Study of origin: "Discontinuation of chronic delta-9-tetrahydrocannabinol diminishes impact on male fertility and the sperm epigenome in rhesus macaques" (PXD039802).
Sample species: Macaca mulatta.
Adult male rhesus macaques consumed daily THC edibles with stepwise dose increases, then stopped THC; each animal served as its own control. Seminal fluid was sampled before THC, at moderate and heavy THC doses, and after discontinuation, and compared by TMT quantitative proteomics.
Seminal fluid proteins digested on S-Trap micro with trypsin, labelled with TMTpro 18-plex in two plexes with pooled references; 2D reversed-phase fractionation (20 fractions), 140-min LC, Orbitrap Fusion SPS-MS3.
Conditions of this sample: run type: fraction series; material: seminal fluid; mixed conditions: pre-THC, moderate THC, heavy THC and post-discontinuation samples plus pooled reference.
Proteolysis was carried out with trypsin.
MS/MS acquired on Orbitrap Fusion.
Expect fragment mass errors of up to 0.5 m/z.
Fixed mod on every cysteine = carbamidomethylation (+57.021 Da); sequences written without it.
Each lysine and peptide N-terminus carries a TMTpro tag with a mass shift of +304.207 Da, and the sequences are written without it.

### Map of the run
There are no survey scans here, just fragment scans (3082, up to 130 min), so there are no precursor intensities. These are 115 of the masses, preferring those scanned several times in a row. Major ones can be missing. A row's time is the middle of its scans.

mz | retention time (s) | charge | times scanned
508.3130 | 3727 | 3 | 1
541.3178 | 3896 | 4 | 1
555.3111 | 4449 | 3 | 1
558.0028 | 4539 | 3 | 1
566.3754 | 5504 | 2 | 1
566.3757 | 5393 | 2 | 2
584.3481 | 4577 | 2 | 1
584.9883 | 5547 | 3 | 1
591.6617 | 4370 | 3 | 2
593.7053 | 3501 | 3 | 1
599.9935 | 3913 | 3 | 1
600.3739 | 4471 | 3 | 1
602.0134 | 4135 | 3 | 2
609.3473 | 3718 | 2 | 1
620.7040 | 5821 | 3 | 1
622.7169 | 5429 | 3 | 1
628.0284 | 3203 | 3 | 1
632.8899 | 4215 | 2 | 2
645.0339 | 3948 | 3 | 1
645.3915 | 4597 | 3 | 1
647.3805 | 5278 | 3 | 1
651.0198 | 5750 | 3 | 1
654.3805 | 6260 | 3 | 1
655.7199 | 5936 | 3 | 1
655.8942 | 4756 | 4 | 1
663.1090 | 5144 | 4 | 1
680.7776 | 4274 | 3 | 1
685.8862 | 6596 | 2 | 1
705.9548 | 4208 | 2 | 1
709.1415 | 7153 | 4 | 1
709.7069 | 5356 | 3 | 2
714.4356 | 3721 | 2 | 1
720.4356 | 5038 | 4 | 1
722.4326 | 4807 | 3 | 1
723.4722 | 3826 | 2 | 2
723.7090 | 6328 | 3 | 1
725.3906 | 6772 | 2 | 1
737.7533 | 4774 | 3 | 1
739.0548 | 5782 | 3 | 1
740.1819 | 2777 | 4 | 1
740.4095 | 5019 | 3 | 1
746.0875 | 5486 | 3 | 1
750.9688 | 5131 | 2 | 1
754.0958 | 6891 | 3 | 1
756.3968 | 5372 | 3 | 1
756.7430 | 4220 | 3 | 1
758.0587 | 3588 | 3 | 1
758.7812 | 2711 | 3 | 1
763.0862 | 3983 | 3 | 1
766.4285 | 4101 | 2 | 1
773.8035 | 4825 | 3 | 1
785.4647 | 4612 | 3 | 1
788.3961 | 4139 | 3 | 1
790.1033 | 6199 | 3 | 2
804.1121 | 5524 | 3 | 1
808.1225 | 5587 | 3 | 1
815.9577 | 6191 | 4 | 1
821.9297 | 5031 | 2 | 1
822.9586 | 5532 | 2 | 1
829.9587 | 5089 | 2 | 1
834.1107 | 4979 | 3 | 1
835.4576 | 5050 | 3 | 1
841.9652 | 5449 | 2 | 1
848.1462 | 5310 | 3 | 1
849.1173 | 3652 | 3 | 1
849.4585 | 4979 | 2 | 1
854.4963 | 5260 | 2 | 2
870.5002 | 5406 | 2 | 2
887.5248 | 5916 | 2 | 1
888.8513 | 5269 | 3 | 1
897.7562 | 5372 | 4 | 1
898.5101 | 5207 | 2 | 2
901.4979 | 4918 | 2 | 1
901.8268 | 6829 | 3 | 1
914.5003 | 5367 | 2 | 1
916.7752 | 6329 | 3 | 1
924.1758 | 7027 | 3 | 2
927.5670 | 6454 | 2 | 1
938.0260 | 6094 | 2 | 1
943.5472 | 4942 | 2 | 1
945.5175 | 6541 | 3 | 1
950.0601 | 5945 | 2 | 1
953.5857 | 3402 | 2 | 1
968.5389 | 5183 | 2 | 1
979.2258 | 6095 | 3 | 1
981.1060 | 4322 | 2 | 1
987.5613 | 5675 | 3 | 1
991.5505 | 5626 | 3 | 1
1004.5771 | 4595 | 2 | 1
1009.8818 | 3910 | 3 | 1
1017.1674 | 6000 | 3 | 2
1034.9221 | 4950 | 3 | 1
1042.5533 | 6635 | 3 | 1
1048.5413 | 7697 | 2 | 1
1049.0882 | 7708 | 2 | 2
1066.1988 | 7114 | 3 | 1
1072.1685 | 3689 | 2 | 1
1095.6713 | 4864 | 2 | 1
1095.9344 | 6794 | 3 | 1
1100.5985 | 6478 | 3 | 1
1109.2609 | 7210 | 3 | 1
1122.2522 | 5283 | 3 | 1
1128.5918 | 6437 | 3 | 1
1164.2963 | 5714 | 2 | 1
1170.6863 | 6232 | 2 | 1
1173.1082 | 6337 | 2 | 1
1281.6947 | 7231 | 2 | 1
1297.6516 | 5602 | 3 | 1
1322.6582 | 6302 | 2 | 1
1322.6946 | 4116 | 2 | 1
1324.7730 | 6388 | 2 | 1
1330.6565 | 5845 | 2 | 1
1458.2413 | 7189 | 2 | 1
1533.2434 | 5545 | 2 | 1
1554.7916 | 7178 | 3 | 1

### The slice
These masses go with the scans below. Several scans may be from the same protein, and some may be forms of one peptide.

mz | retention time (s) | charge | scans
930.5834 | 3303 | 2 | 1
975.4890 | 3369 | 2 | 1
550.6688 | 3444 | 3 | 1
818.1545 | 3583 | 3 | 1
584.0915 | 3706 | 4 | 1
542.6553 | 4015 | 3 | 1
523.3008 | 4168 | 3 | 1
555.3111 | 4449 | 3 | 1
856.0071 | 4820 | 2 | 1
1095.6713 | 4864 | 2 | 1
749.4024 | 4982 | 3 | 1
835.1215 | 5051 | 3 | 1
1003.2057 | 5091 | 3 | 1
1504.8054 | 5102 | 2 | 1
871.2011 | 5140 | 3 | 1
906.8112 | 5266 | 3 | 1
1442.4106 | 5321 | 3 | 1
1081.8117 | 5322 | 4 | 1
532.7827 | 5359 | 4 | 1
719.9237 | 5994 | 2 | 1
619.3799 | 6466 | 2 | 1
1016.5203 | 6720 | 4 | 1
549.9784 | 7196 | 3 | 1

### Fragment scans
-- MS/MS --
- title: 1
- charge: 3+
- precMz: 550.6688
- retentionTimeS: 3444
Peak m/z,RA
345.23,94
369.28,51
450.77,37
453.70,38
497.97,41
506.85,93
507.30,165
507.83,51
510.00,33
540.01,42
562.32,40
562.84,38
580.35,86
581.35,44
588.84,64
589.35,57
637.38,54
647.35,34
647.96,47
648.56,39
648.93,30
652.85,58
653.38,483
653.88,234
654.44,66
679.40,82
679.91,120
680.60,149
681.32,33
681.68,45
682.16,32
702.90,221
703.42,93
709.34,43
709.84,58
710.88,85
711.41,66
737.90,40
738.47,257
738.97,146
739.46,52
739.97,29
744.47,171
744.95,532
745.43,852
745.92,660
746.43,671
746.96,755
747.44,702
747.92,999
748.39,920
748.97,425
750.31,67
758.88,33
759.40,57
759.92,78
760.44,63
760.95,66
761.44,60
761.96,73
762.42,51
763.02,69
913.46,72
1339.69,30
Best match: KYLYEVAR
Match confidence: very likely
From: Albumin (ALB, Q28522)
What each peak is: {"345.23": "y3", "369.28": "b1++", "450.77": "b2++", "507.30": "b3++", "580.35": "b4-NH3++ or b4-H2O++", "588.84": "b4++", "637.38": "y5", "653.38": "b5++", "702.90": "b6++", "738.47": "b7++", "750.31": "y6", "913.46": "y7"}

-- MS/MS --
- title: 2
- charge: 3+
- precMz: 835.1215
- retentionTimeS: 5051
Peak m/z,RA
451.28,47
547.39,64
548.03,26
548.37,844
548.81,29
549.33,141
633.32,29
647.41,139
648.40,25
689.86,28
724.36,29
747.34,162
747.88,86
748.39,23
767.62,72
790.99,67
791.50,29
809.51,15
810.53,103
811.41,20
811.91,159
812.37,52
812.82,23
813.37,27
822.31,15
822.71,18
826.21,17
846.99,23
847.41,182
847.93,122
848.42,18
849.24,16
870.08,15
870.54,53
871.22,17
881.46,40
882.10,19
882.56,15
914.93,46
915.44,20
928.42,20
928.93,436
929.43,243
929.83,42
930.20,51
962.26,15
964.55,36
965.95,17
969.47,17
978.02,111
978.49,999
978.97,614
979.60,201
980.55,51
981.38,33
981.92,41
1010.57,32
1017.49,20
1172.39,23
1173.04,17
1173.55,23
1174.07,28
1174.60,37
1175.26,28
Best match: RPCFSALELDEAYVPK
Match confidence: near certain
From: Albumin (ALB, Q28522)
What each peak is: {"451.28": "y1", "548.37": "y2", "633.32": "b8++", "647.41": "y3", "648.40": "y3 isotope", "689.86": "b9++", "747.34": "b10++", "810.53": "y4", "811.41": "y4 isotope", "811.91": "b11++", "847.93": "b12++", "881.46": "y5", "928.93": "b13++", "978.49": "b14++", "1010.57": "y6"}

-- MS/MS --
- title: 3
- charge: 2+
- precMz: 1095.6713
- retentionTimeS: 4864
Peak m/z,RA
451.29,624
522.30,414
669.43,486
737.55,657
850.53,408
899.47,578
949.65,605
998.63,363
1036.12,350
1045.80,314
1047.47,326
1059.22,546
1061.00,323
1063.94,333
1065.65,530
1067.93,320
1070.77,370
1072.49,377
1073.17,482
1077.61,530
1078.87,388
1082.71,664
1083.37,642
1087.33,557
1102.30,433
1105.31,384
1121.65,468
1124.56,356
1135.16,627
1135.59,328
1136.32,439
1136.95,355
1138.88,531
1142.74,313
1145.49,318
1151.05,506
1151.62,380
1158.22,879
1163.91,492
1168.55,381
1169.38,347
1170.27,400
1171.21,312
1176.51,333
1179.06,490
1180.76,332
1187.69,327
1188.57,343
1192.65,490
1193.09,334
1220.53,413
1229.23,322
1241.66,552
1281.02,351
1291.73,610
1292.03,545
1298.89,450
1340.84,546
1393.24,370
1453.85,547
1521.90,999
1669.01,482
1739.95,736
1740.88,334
Best match: KLVNEVTEFAK
Match confidence: near certain
From: Albumin (ALB, Q28522)
What each peak is: {"451.29": "y1", "522.30": "y2", "669.43": "y3", "737.55": "b1", "850.53": "b2", "899.47": "y5", "949.65": "b3", "998.63": "y6", "1192.65": "b5", "1241.66": "y8", "1291.73": "b6", "1340.84": "y9", "1453.85": "y10", "1521.90": "b8", "1669.01": "b9", "1739.95": "b10", "1740.88": "b10 isotope"}

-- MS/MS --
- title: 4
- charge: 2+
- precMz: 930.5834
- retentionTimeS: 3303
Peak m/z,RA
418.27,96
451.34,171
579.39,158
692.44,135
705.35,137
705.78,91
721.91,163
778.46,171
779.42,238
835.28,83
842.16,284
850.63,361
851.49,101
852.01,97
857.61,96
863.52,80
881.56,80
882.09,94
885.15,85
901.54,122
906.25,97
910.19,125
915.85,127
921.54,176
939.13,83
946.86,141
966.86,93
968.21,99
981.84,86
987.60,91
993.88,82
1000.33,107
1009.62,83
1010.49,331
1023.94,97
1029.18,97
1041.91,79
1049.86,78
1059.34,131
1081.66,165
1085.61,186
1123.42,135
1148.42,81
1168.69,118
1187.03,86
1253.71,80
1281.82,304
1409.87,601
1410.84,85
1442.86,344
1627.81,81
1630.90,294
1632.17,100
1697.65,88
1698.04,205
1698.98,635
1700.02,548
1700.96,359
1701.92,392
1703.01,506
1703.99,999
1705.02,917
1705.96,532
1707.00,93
Best match: LKCASLQK
Match confidence: near certain
From: Albumin (ALB, Q28522)
What each peak is: {"418.27": "b1", "451.34": "y1", "579.39": "y2", "692.44": "y3", "721.91": "y7++", "779.42": "y4", "850.63": "b2 or y5", "921.54": "parent-H2O++", "1010.49": "y6", "1081.66": "b4", "1168.69": "b5", "1281.82": "b6", "1409.87": "b7", "1410.84": "b7 isotope", "1442.86": "y7"}

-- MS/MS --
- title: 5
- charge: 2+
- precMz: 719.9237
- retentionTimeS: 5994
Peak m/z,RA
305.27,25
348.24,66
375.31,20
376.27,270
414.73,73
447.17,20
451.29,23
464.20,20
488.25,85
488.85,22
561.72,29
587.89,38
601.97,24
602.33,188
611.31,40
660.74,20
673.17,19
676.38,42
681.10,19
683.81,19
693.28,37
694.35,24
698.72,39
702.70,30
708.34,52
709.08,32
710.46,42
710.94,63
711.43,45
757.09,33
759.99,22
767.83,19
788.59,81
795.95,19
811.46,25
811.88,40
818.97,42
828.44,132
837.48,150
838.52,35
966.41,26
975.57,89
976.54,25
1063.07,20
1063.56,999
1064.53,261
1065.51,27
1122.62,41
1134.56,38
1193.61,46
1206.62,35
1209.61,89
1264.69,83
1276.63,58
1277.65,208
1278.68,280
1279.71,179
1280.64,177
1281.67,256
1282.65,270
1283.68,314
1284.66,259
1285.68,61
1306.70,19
Best match: APELLFFAAR
Match confidence: near certain
From: Albumin (ALB, Q28522)
What each peak is: {"348.24": "a1", "376.27": "b1", "447.17": "y4-NH3", "464.20": "y4", "602.33": "b3", "611.31": "y5", "710.94": "parent-H2O++", "828.44": "b5", "837.48": "y7", "838.52": "y7 isotope", "975.57": "b6", "976.54": "b6 isotope", "1063.56": "y9", "1064.53": "y9 isotope", "1122.62": "b7", "1193.61": "b8", "1264.69": "b9"}

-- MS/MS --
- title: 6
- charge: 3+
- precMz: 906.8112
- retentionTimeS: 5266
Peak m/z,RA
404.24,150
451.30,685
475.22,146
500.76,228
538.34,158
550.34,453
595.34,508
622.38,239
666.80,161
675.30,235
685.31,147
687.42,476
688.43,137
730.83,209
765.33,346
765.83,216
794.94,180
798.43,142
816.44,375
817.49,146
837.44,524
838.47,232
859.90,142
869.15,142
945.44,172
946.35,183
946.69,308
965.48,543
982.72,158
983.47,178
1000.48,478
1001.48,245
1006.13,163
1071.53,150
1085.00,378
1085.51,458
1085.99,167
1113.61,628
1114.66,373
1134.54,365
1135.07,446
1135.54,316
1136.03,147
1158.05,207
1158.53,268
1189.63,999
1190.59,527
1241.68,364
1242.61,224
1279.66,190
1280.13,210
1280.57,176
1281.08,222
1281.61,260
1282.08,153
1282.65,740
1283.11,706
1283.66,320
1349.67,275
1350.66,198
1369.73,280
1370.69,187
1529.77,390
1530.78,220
Best match: VAFSQYLQQCPFEEHVK
Match confidence: near certain
From: Albumin (ALB, Q28522)
What each peak is: {"404.24": "b1", "451.30": "y1", "475.22": "b2", "500.76": "b6++", "550.34": "y2", "595.34": "y7++", "622.38": "b3", "675.30": "y8++", "685.31": "b9++", "687.42": "y3", "688.43": "y3 isotope", "765.33": "b10++", "798.43": "y4-H2O", "816.44": "y4", "817.49": "y4 isotope", "837.44": "b5", "838.47": "b5 isotope", "859.90": "y11++", "945.44": "y5", "983.47": "b6-NH3", "1000.48": "b6", "1001.48": "b6 isotope", "1085.51": "b15++", "1113.61": "b7", "1114.66": "b7 isotope", "1134.54": "b16++", "1158.53": "y16++", "1189.63": "y7", "1190.59": "y7 isotope", "1241.68": "b8", "1242.61": "b8 isotope", "1349.67": "y8", "1350.66": "y8 isotope", "1369.73": "b9", "1370.69": "b9 isotope", "1529.77": "b10", "1530.78": "b10 isotope"}

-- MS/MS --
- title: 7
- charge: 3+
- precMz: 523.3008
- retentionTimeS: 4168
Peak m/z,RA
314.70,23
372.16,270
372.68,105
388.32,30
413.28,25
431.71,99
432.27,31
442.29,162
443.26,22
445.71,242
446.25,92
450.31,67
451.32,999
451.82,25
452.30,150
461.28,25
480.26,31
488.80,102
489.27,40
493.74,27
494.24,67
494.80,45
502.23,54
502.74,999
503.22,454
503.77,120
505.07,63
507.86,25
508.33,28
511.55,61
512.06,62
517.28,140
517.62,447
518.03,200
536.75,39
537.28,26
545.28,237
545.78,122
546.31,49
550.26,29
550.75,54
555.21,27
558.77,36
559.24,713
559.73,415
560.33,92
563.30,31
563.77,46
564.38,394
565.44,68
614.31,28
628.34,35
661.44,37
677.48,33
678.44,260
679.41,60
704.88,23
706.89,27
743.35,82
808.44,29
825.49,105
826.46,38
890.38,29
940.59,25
Best match: HWDFNIK
Match confidence: near certain
From: Phospholipase B-like (PLBD1, F6TC57)
What each peak is: {"372.16": "b3++", "413.28": "y4++", "442.29": "b1", "443.26": "b1 isotope", "445.71": "b4++", "451.32": "y1", "502.74": "b5++", "517.62": "parent-H2O+++", "559.24": "b6++", "563.77": "y6++", "564.38": "y2", "565.44": "y2 isotope", "628.34": "b2", "661.44": "y3-NH3", "678.44": "y3", "679.41": "y3 isotope", "743.35": "b3", "825.49": "y4", "826.46": "y4 isotope", "890.38": "b4", "940.59": "y5"}

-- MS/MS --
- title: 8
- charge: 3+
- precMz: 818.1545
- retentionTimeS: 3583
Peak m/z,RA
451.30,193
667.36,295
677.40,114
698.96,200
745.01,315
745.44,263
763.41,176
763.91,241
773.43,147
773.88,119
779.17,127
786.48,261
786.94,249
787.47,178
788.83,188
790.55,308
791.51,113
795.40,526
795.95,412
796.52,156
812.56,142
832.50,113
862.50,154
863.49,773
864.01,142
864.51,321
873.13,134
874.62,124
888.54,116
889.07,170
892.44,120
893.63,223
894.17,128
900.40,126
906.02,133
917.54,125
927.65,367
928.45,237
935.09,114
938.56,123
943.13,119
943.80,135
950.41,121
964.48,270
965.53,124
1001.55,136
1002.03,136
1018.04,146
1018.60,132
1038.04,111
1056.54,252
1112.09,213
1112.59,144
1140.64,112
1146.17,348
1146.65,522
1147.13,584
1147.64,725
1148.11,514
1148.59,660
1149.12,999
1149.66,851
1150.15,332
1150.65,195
Best match: LCVLHEKTPVSEK
Match confidence: near certain
From: Albumin (ALB, Q28522)
What each peak is: {"451.30": "y1", "667.36": "y3", "677.40": "b3", "698.96": "y7++", "745.01": "b7++", "763.91": "y8++", "790.55": "b4", "791.51": "b4 isotope", "795.40": "b8++", "863.49": "y5", "888.54": "y10++", "893.63": "b10++", "927.65": "b5", "938.56": "y11++", "964.48": "y6", "965.53": "y6 isotope", "1002.03": "b12++", "1018.04": "y12++", "1056.54": "b6"}

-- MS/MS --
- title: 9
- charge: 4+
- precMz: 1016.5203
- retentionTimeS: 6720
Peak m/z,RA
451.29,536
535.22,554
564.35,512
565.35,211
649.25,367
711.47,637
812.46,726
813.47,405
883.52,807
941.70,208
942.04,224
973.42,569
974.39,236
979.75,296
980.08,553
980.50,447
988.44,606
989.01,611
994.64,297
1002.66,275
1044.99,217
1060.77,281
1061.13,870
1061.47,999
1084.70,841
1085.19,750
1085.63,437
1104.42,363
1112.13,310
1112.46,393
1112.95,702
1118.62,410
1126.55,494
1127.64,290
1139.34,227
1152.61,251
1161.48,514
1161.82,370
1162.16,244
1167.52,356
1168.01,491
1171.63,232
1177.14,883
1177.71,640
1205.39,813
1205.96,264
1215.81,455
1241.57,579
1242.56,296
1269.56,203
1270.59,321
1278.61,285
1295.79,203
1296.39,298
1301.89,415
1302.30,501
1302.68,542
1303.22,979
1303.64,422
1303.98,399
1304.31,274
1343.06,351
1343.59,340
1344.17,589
Best match: DDNPNLPPLVRPEVDVMCTAFHDNEATFLK
Match confidence: near certain
From: Albumin (ALB, Q28522)
What each peak is: {"451.29": "y1", "535.22": "b2", "564.35": "y2", "565.35": "y2 isotope", "649.25": "b3", "711.47": "y3", "812.46": "y4", "813.47": "y4 isotope", "883.52": "y5", "941.70": "b22+++", "973.42": "b6", "974.39": "b6 isotope", "979.75": "b15-H2O++ or b23+++", "989.01": "b15++", "1044.99": "y15++", "1060.77": "b25+++", "1126.55": "y7", "1127.64": "y7 isotope", "1167.52": "b8", "1177.14": "y28+++", "1241.57": "y8", "1242.56": "y8 isotope", "1269.56": "b20++", "1343.59": "b21++"}

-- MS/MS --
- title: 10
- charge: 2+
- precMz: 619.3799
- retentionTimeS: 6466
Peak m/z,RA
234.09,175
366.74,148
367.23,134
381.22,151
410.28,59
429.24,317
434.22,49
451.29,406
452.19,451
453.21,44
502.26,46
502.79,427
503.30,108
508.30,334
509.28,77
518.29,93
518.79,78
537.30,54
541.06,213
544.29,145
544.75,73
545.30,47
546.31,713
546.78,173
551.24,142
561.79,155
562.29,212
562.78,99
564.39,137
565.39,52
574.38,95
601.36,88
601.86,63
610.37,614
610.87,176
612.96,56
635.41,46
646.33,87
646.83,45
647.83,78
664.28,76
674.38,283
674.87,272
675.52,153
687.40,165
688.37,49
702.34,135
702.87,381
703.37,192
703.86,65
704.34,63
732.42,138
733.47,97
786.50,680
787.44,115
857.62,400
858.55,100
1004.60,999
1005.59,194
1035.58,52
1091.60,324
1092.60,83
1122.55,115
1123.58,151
Best match: GLVLVAFSQ
Match confidence: near certain
From: Albumin (ALB, Q28522)
What each peak is: {"234.09": "y2", "381.22": "y3", "434.22": "y4-H2O", "452.19": "y4", "453.21": "y4 isotope", "546.31": "a3", "551.24": "y5", "574.38": "b3", "610.37": "parent-H2O++", "646.33": "y6-H2O", "664.28": "y6", "687.40": "b4", "688.37": "b4 isotope", "786.50": "b5", "787.44": "b5 isotope", "857.62": "b6", "858.55": "b6 isotope", "1004.60": "b7", "1005.59": "b7 isotope", "1091.60": "b8", "1092.60": "b8 isotope"}

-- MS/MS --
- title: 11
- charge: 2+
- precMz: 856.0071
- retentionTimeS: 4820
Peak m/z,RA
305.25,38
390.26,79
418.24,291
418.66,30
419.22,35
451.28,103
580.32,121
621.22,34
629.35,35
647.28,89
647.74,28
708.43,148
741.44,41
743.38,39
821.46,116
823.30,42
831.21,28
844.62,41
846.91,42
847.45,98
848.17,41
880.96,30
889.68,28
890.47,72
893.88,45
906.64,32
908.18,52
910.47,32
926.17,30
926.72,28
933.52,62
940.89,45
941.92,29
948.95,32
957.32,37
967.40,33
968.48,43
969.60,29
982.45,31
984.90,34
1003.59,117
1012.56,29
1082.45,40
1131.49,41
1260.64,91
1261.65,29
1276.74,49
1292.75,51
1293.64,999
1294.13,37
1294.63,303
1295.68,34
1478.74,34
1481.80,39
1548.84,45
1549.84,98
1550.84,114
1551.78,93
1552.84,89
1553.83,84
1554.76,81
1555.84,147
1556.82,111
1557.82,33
Best match: LPNNFLQEK
Match confidence: near certain
From: Afamin (AFM, A0A5F7ZHW4)
What each peak is: {"390.26": "a1", "418.24": "b1", "451.28": "y1", "580.32": "y2", "629.35": "b3", "647.28": "y8++", "708.43": "y3", "743.38": "b4", "821.46": "y4", "890.47": "b5", "968.48": "y5", "969.60": "y5 isotope", "1003.59": "b6", "1131.49": "b7", "1260.64": "b8", "1261.65": "b8 isotope", "1276.74": "y8-NH3", "1293.64": "y8"}

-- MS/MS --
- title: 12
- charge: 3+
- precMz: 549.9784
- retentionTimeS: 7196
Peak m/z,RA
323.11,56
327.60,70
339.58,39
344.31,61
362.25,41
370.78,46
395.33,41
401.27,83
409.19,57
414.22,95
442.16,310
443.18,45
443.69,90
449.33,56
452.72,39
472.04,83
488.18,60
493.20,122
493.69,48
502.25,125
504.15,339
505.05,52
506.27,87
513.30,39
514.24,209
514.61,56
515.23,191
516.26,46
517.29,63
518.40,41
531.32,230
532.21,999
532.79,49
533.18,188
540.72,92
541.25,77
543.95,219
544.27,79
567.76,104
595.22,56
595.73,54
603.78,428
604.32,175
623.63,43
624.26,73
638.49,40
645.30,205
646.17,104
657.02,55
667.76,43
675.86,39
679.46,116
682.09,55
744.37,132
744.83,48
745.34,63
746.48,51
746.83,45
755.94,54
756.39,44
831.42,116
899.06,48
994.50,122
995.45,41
Best match: HPDYSVMLLLR
Match confidence: near certain
From: Albumin (ALB, Q28522)
What each peak is: {"323.11": "y5++", "327.60": "b3++", "401.27": "y3", "414.22": "a1", "442.16": "b1", "443.18": "b1 isotope", "443.69": "b5-H2O++", "452.72": "b5++", "493.20": "b6-H2O++", "502.25": "b6++", "514.24": "y4", "543.95": "parent-H2O+++", "567.76": "b7++", "603.78": "y10++", "624.26": "b8++", "645.30": "y5", "646.17": "y5 isotope", "744.37": "y6", "831.42": "y7", "994.50": "y8", "995.45": "y8 isotope"}

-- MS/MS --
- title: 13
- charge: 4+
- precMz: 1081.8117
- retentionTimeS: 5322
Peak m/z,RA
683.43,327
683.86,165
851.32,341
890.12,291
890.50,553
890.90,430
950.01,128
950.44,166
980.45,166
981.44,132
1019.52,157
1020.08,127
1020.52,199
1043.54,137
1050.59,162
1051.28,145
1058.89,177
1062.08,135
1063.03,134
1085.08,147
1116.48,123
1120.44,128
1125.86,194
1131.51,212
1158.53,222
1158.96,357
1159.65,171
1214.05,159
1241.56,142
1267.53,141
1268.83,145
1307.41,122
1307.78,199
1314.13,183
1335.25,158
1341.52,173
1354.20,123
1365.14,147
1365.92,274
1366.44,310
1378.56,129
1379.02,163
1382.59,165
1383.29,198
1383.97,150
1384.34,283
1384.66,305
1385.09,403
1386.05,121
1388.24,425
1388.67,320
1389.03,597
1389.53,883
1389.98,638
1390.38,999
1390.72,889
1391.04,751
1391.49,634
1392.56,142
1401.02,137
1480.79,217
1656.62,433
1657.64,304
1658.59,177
Best match: TCVADESAENCDKSLHTLFGDKLCTVATLR
Match confidence: very likely
From: Albumin (ALB, Q28522)
What each peak is: {"683.43": "y9++", "851.32": "b5", "890.50": "y18+++", "950.01": "y14++", "980.45": "b6", "981.44": "b6 isotope", "1020.08": "y21+++", "1120.44": "b8-H2O", "1131.51": "b22+++", "1158.96": "y25+++", "1214.05": "b16++", "1267.53": "b9", "1335.25": "y18++", "1365.92": "y9", "1385.09": "b19-H2O++", "1480.79": "y10", "1656.62": "b12", "1657.64": "b12 isotope"}

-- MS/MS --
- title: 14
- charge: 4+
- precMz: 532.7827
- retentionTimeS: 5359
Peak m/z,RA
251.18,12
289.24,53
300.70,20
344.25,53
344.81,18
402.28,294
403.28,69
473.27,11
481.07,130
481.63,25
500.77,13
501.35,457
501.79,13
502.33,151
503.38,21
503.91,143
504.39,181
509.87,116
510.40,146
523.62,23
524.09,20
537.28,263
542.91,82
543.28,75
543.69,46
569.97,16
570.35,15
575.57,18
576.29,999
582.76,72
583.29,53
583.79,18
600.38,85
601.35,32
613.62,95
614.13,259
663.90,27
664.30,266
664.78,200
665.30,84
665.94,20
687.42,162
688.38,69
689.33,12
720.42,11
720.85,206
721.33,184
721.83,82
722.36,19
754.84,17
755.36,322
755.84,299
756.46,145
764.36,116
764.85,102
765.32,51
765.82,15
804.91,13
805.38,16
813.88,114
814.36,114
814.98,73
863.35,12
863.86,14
Best match: RMPCAEDYLSVVLNR selected as M+1
Match confidence: near certain
From: Albumin (ALB, Q28522)
What each peak is: {"289.24": "y2", "300.70": "y5++", "344.25": "y6++", "402.28": "y3", "403.28": "y3 isotope", "501.35": "y4", "582.76": "b7++", "600.38": "y5", "601.35": "y5 isotope", "664.30": "b8++", "687.42": "y6", "688.38": "y6 isotope", "720.85": "b9++", "755.36": "b10-H2O++", "764.36": "b10++", "814.36": "b11++"}

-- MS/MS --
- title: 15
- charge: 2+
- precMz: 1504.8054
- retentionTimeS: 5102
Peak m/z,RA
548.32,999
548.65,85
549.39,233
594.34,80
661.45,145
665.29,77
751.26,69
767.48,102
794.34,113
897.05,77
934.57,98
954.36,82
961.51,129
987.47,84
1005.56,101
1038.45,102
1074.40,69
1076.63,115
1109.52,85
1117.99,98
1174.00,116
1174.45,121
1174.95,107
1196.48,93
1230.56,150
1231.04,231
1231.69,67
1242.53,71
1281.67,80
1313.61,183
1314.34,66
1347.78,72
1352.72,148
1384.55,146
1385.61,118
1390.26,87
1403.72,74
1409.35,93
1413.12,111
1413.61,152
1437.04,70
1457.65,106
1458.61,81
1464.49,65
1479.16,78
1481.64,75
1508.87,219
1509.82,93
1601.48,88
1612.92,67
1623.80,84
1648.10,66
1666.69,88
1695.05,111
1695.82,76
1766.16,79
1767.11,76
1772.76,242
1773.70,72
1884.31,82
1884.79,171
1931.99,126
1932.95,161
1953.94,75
Best match: AAFAECCQAADKAACLLPK selected as M+1
Match confidence: near certain
From: Albumin (ALB, Q28522)
What each peak is: {"548.32": "y2", "594.34": "b3", "661.45": "y3", "665.29": "b4", "794.34": "b5", "934.57": "y5", "954.36": "b6", "1005.56": "y6", "1076.63": "y7", "1242.53": "b8", "1313.61": "b9", "1384.55": "b10", "1385.61": "b10 isotope", "1481.64": "b11-H2O", "1508.87": "y8", "1509.82": "y8 isotope", "1695.05": "y10", "1766.16": "y11", "1767.11": "y11 isotope", "1931.99": "b12", "1932.95": "b12 isotope"}

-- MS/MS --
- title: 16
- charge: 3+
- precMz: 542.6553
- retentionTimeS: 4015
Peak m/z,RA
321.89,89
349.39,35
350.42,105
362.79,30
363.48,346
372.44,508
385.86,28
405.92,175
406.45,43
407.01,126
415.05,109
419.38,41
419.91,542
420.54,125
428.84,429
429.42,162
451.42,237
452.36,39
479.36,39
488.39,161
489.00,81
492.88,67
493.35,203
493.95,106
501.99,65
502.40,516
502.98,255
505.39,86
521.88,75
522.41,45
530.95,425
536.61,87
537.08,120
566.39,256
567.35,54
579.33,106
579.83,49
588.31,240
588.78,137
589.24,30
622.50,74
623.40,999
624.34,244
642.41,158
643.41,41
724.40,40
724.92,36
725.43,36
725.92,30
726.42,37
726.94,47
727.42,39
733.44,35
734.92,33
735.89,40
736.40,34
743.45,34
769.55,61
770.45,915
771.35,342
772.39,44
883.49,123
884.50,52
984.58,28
Best match: SLHTLFGDK
Match confidence: near certain
From: Albumin (ALB, Q28522)
What each peak is: {"321.89": "b3++", "363.48": "b4-H2O++", "372.44": "b4++", "385.86": "y4++", "419.91": "b5-H2O++", "428.84": "b5++", "451.42": "y1", "452.36": "y1 isotope", "492.88": "y6++", "502.40": "b6++", "505.39": "b2", "530.95": "b7++", "566.39": "y2", "567.35": "y2 isotope", "579.33": "b8-H2O++", "588.31": "b8++", "623.40": "y3", "624.34": "y3 isotope", "642.41": "b3", "643.41": "b3 isotope", "743.45": "b4", "770.45": "y4", "771.35": "y4 isotope", "883.49": "y5", "884.50": "y5 isotope", "984.58": "y6"}

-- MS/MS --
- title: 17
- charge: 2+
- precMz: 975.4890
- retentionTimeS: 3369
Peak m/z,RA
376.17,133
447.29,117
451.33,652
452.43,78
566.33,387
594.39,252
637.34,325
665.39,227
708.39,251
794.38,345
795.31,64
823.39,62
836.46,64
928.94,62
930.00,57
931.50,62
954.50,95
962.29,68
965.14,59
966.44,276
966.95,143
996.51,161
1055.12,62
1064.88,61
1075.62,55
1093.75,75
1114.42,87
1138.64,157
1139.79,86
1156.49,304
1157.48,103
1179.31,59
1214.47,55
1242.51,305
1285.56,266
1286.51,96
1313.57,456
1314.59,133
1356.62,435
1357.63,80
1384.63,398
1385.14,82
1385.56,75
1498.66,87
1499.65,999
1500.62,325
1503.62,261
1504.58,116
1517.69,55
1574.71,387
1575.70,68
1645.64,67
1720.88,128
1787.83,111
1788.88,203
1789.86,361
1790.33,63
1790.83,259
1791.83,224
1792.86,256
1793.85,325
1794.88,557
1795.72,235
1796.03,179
Best match: AAFAECCQAADK
Match confidence: near certain
From: Albumin (ALB, Q28522)
What each peak is: {"376.17": "b1", "447.29": "b2", "451.33": "y1", "452.43": "y1 isotope", "566.33": "y2 or a3", "594.39": "b3", "637.34": "y3", "665.39": "b4", "708.39": "y4", "794.38": "b5", "795.31": "b5 isotope", "836.46": "y5", "954.50": "b6", "966.44": "parent-H2O++", "996.51": "y6", "1114.42": "b7", "1156.49": "y7", "1157.48": "y7 isotope", "1214.47": "a8", "1242.51": "b8", "1285.56": "y8", "1286.51": "y8 isotope", "1313.57": "b9", "1314.59": "b9 isotope", "1356.62": "y9", "1357.63": "y9 isotope", "1384.63": "b10", "1499.65": "b11", "1500.62": "b11 isotope", "1503.62": "y10", "1504.58": "y10 isotope", "1574.71": "y11", "1575.70": "y11 isotope"}

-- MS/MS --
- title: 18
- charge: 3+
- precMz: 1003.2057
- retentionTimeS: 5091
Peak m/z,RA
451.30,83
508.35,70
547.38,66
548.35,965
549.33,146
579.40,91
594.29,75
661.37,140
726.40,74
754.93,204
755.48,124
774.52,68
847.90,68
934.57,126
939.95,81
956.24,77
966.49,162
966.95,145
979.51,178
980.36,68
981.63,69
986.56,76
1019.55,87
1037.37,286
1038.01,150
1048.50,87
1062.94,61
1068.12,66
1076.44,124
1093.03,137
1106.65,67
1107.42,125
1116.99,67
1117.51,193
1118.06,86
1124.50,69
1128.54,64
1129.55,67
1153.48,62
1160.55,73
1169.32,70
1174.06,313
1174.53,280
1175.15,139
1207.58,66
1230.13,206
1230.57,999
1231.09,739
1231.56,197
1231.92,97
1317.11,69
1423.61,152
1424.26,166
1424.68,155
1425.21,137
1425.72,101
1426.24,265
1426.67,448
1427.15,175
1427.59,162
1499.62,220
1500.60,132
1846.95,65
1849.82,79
Compared with scan 17, this peptide measures about 1057.63 Da heavier. The peaks in common include that scan's b3, b11 and y1.
Best match: AAFAECCQAADKAACLLPK
Match confidence: near certain
From: Albumin (ALB, Q28522)
What each peak is: {"451.30": "y1", "548.35": "y2", "549.33": "y2 isotope", "594.29": "b3", "661.37": "y3", "754.93": "y8++", "774.52": "y4", "847.90": "y10++", "934.57": "y5", "966.49": "b12++", "1037.37": "b14++", "1076.44": "y7", "1107.42": "y14++", "1117.51": "b15++", "1174.06": "b16++", "1207.58": "y16++", "1230.57": "b17++", "1317.11": "y18++", "1499.62": "b11", "1500.60": "b11 isotope"}

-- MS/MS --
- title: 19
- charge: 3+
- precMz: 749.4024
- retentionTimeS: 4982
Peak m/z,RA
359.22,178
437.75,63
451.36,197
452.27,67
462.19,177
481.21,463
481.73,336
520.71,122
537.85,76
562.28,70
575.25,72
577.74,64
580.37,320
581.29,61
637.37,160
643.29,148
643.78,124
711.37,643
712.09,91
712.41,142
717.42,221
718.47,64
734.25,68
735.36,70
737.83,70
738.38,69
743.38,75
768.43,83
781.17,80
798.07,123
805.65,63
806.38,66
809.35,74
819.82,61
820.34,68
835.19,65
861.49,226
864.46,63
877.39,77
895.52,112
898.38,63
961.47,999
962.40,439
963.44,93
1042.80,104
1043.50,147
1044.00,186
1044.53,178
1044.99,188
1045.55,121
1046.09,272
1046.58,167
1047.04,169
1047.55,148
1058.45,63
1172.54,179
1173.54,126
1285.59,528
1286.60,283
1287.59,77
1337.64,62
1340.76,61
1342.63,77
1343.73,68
Best match: GYWPSYNIPFHEK
Match confidence: near certain
From: Phospholipase B-like (PLBD1, F6TC57)
What each peak is: {"359.22": "y3++ or y6+++", "451.36": "y1", "452.27": "y1 isotope", "481.21": "y5++", "520.71": "b6-H2O++", "537.85": "y6++", "562.28": "y2-H2O", "577.74": "b7-H2O++", "580.37": "y2", "581.29": "y2 isotope", "643.29": "b8++", "711.37": "b3", "717.42": "y3", "718.47": "y3 isotope", "768.43": "y10++", "861.49": "y11++", "864.46": "y4", "877.39": "b5-H2O", "895.52": "b5", "898.38": "b12++", "961.47": "y5", "962.40": "y5 isotope", "1058.45": "b6", "1172.54": "b7", "1173.54": "b7 isotope", "1285.59": "b8", "1286.60": "b8 isotope"}

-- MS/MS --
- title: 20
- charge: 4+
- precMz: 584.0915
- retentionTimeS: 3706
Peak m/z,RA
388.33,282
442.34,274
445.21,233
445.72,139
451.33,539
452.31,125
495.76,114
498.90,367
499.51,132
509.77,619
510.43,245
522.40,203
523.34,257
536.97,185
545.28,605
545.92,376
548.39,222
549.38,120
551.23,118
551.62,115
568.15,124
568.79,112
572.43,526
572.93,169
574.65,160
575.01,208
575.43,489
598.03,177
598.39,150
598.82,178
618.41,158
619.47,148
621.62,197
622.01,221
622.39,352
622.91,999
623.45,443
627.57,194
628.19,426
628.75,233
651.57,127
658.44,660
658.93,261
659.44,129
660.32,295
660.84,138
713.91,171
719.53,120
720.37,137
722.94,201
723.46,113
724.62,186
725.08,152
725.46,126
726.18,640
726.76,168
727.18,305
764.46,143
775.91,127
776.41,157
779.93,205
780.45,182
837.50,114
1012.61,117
Best match: AFHDNEATFLKK
Match confidence: near certain
From: Albumin (ALB, Q28522)
What each peak is: {"388.33": "b4++", "445.21": "b5++", "451.33": "y1", "452.31": "y1 isotope", "498.90": "y3++", "509.77": "b6++", "523.34": "b2", "545.28": "b7++", "572.43": "y4++", "658.44": "y6++", "660.32": "b3", "722.94": "y7++", "726.18": "b10++", "779.93": "y8++", "837.50": "y9++"}

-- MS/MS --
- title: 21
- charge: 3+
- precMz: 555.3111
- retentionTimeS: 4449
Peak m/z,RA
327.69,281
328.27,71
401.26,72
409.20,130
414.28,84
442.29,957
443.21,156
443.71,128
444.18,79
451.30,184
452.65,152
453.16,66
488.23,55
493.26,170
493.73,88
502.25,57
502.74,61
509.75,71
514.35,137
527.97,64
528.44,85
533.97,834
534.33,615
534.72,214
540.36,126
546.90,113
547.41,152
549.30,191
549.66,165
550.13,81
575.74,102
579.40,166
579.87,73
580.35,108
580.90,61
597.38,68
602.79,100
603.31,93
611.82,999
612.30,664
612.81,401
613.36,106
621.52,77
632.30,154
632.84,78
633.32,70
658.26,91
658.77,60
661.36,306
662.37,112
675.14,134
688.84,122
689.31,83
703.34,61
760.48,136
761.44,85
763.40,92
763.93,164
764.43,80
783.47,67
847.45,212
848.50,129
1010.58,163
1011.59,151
Against scan 12, the neutral mass is about 16.00 Da heavier. The peaks in common include that scan's b1, b3++, b5++, b6++, y3 and y4. Shifted by that mass, divided by the ion's charge: that scan's b7++ to 575.74, b8++ to 632.30, y5 to 661.36, y6 to 760.48, y7 to 847.45.
Best match: HPDYSVM(+15.99)LLLR
Match confidence: near certain
From: Albumin (ALB, Q28522)
What each peak is: {"327.69": "b3++", "401.26": "y3", "409.20": "b4++", "414.28": "a1", "442.29": "b1", "443.21": "b1 isotope", "443.71": "b5-H2O++", "452.65": "b5++", "493.26": "b6-H2O++", "502.74": "b6++", "514.35": "y4", "549.30": "parent-H2O+++", "575.74": "b7++", "611.82": "y10++", "632.30": "b8++", "661.36": "y5", "662.37": "y5 isotope", "688.84": "b9++", "760.48": "y6", "761.44": "y6 isotope", "847.45": "y7", "848.50": "y7 isotope", "1010.58": "y8"}

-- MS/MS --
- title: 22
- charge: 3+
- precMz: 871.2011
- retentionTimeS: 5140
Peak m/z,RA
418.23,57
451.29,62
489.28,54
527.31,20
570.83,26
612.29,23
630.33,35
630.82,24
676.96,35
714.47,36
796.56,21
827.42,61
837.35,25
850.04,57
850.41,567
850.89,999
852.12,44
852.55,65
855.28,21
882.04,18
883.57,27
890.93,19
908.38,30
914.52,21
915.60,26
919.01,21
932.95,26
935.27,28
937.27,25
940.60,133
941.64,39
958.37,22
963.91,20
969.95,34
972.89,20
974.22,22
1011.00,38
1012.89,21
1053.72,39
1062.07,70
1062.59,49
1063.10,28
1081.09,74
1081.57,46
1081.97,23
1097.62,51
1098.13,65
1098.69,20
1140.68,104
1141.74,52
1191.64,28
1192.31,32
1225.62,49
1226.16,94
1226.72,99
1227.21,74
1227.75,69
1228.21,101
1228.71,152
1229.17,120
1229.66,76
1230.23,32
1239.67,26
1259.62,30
Best match: IAPQLSSEELVSLGKK
Match confidence: near certain
From: Afamin (AFM, A0A5F7ZHW4)
What each peak is: {"418.23": "b1", "451.29": "y1", "489.28": "b2", "630.33": "b9++", "714.47": "b4", "883.57": "y2", "914.52": "b6", "940.60": "y3", "941.64": "y3 isotope", "1053.72": "y4", "1062.07": "y14++", "1081.09": "b15++", "1097.62": "y15++", "1140.68": "y5", "1141.74": "y5 isotope", "1259.62": "b9"}

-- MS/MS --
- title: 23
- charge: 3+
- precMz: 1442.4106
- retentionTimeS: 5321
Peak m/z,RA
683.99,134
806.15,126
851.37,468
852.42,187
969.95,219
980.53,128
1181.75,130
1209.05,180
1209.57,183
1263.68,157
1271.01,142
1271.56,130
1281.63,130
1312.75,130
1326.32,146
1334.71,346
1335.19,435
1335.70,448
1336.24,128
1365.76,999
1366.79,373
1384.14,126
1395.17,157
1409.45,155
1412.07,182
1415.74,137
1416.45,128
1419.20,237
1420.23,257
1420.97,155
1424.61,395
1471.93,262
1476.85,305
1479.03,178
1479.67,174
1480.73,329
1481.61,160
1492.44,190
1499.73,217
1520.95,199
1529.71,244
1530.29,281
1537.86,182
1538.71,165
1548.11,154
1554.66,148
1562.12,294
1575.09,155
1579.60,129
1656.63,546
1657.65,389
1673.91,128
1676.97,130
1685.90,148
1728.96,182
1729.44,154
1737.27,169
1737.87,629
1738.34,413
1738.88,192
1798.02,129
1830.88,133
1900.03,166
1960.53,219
Best match: unknown

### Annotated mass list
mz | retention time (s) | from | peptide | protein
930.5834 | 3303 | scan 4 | LKCASLQK | ALB
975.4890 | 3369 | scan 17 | AAFAECCQAADK | ALB
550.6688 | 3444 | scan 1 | KYLYEVAR | ALB
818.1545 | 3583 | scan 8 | LCVLHEKTPVSEK | ALB
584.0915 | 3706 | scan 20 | AFHDNEATFLKK | ALB
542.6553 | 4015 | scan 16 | SLHTLFGDK | ALB
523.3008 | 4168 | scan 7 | HWDFNIK | PLBD1
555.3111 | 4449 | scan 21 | HPDYSVM(+15.99)LLLR | ALB
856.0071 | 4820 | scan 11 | LPNNFLQEK | AFM
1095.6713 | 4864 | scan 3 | KLVNEVTEFAK | ALB
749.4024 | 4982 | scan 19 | GYWPSYNIPFHEK | PLBD1
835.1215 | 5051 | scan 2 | RPCFSALELDEAYVPK | ALB
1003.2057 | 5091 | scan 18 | AAFAECCQAADKAACLLPK | ALB
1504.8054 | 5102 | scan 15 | AAFAECCQAADKAACLLPK selected as M+1 | ALB
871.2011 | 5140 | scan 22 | IAPQLSSEELVSLGKK | AFM
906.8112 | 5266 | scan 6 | VAFSQYLQQCPFEEHVK | ALB
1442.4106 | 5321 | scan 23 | no label | -
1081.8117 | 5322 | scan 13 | TCVADESAENCDKSLHTLFGDKLCTVATLR | ALB
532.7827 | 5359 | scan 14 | RMPCAEDYLSVVLNR selected as M+1 | ALB
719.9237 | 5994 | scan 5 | APELLFFAAR | ALB
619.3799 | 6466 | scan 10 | GLVLVAFSQ | ALB
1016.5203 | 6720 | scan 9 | DDNPNLPPLVRPEVDVMCTAFHDNEATFLK | ALB
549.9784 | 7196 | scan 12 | HPDYSVMLLLR | ALB

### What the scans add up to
- Scans 1, 2, 3, 4, 5, 6, 8, 9, 10, 12, 13, 14, 15, 16, 17, 18, 20 and 21: 16 peptides of Albumin (ALB, Q28522). These scans cover residues 37-97, 123-160, 167-176, 179-197, 214-221, 354-364, 461-488 and 501-516 of its 600 residues.
- Scans 7 and 19: 2 peptides of Phospholipase B-like (PLBD1, F6TC57). These scans cover residues 260-266 and 396-408 of its 553 residues.
- Scans 11 and 22: 2 peptides of Afamin (AFM, A0A5F7ZHW4). These scans cover residues 89-97 and 438-453 of its 607 residues.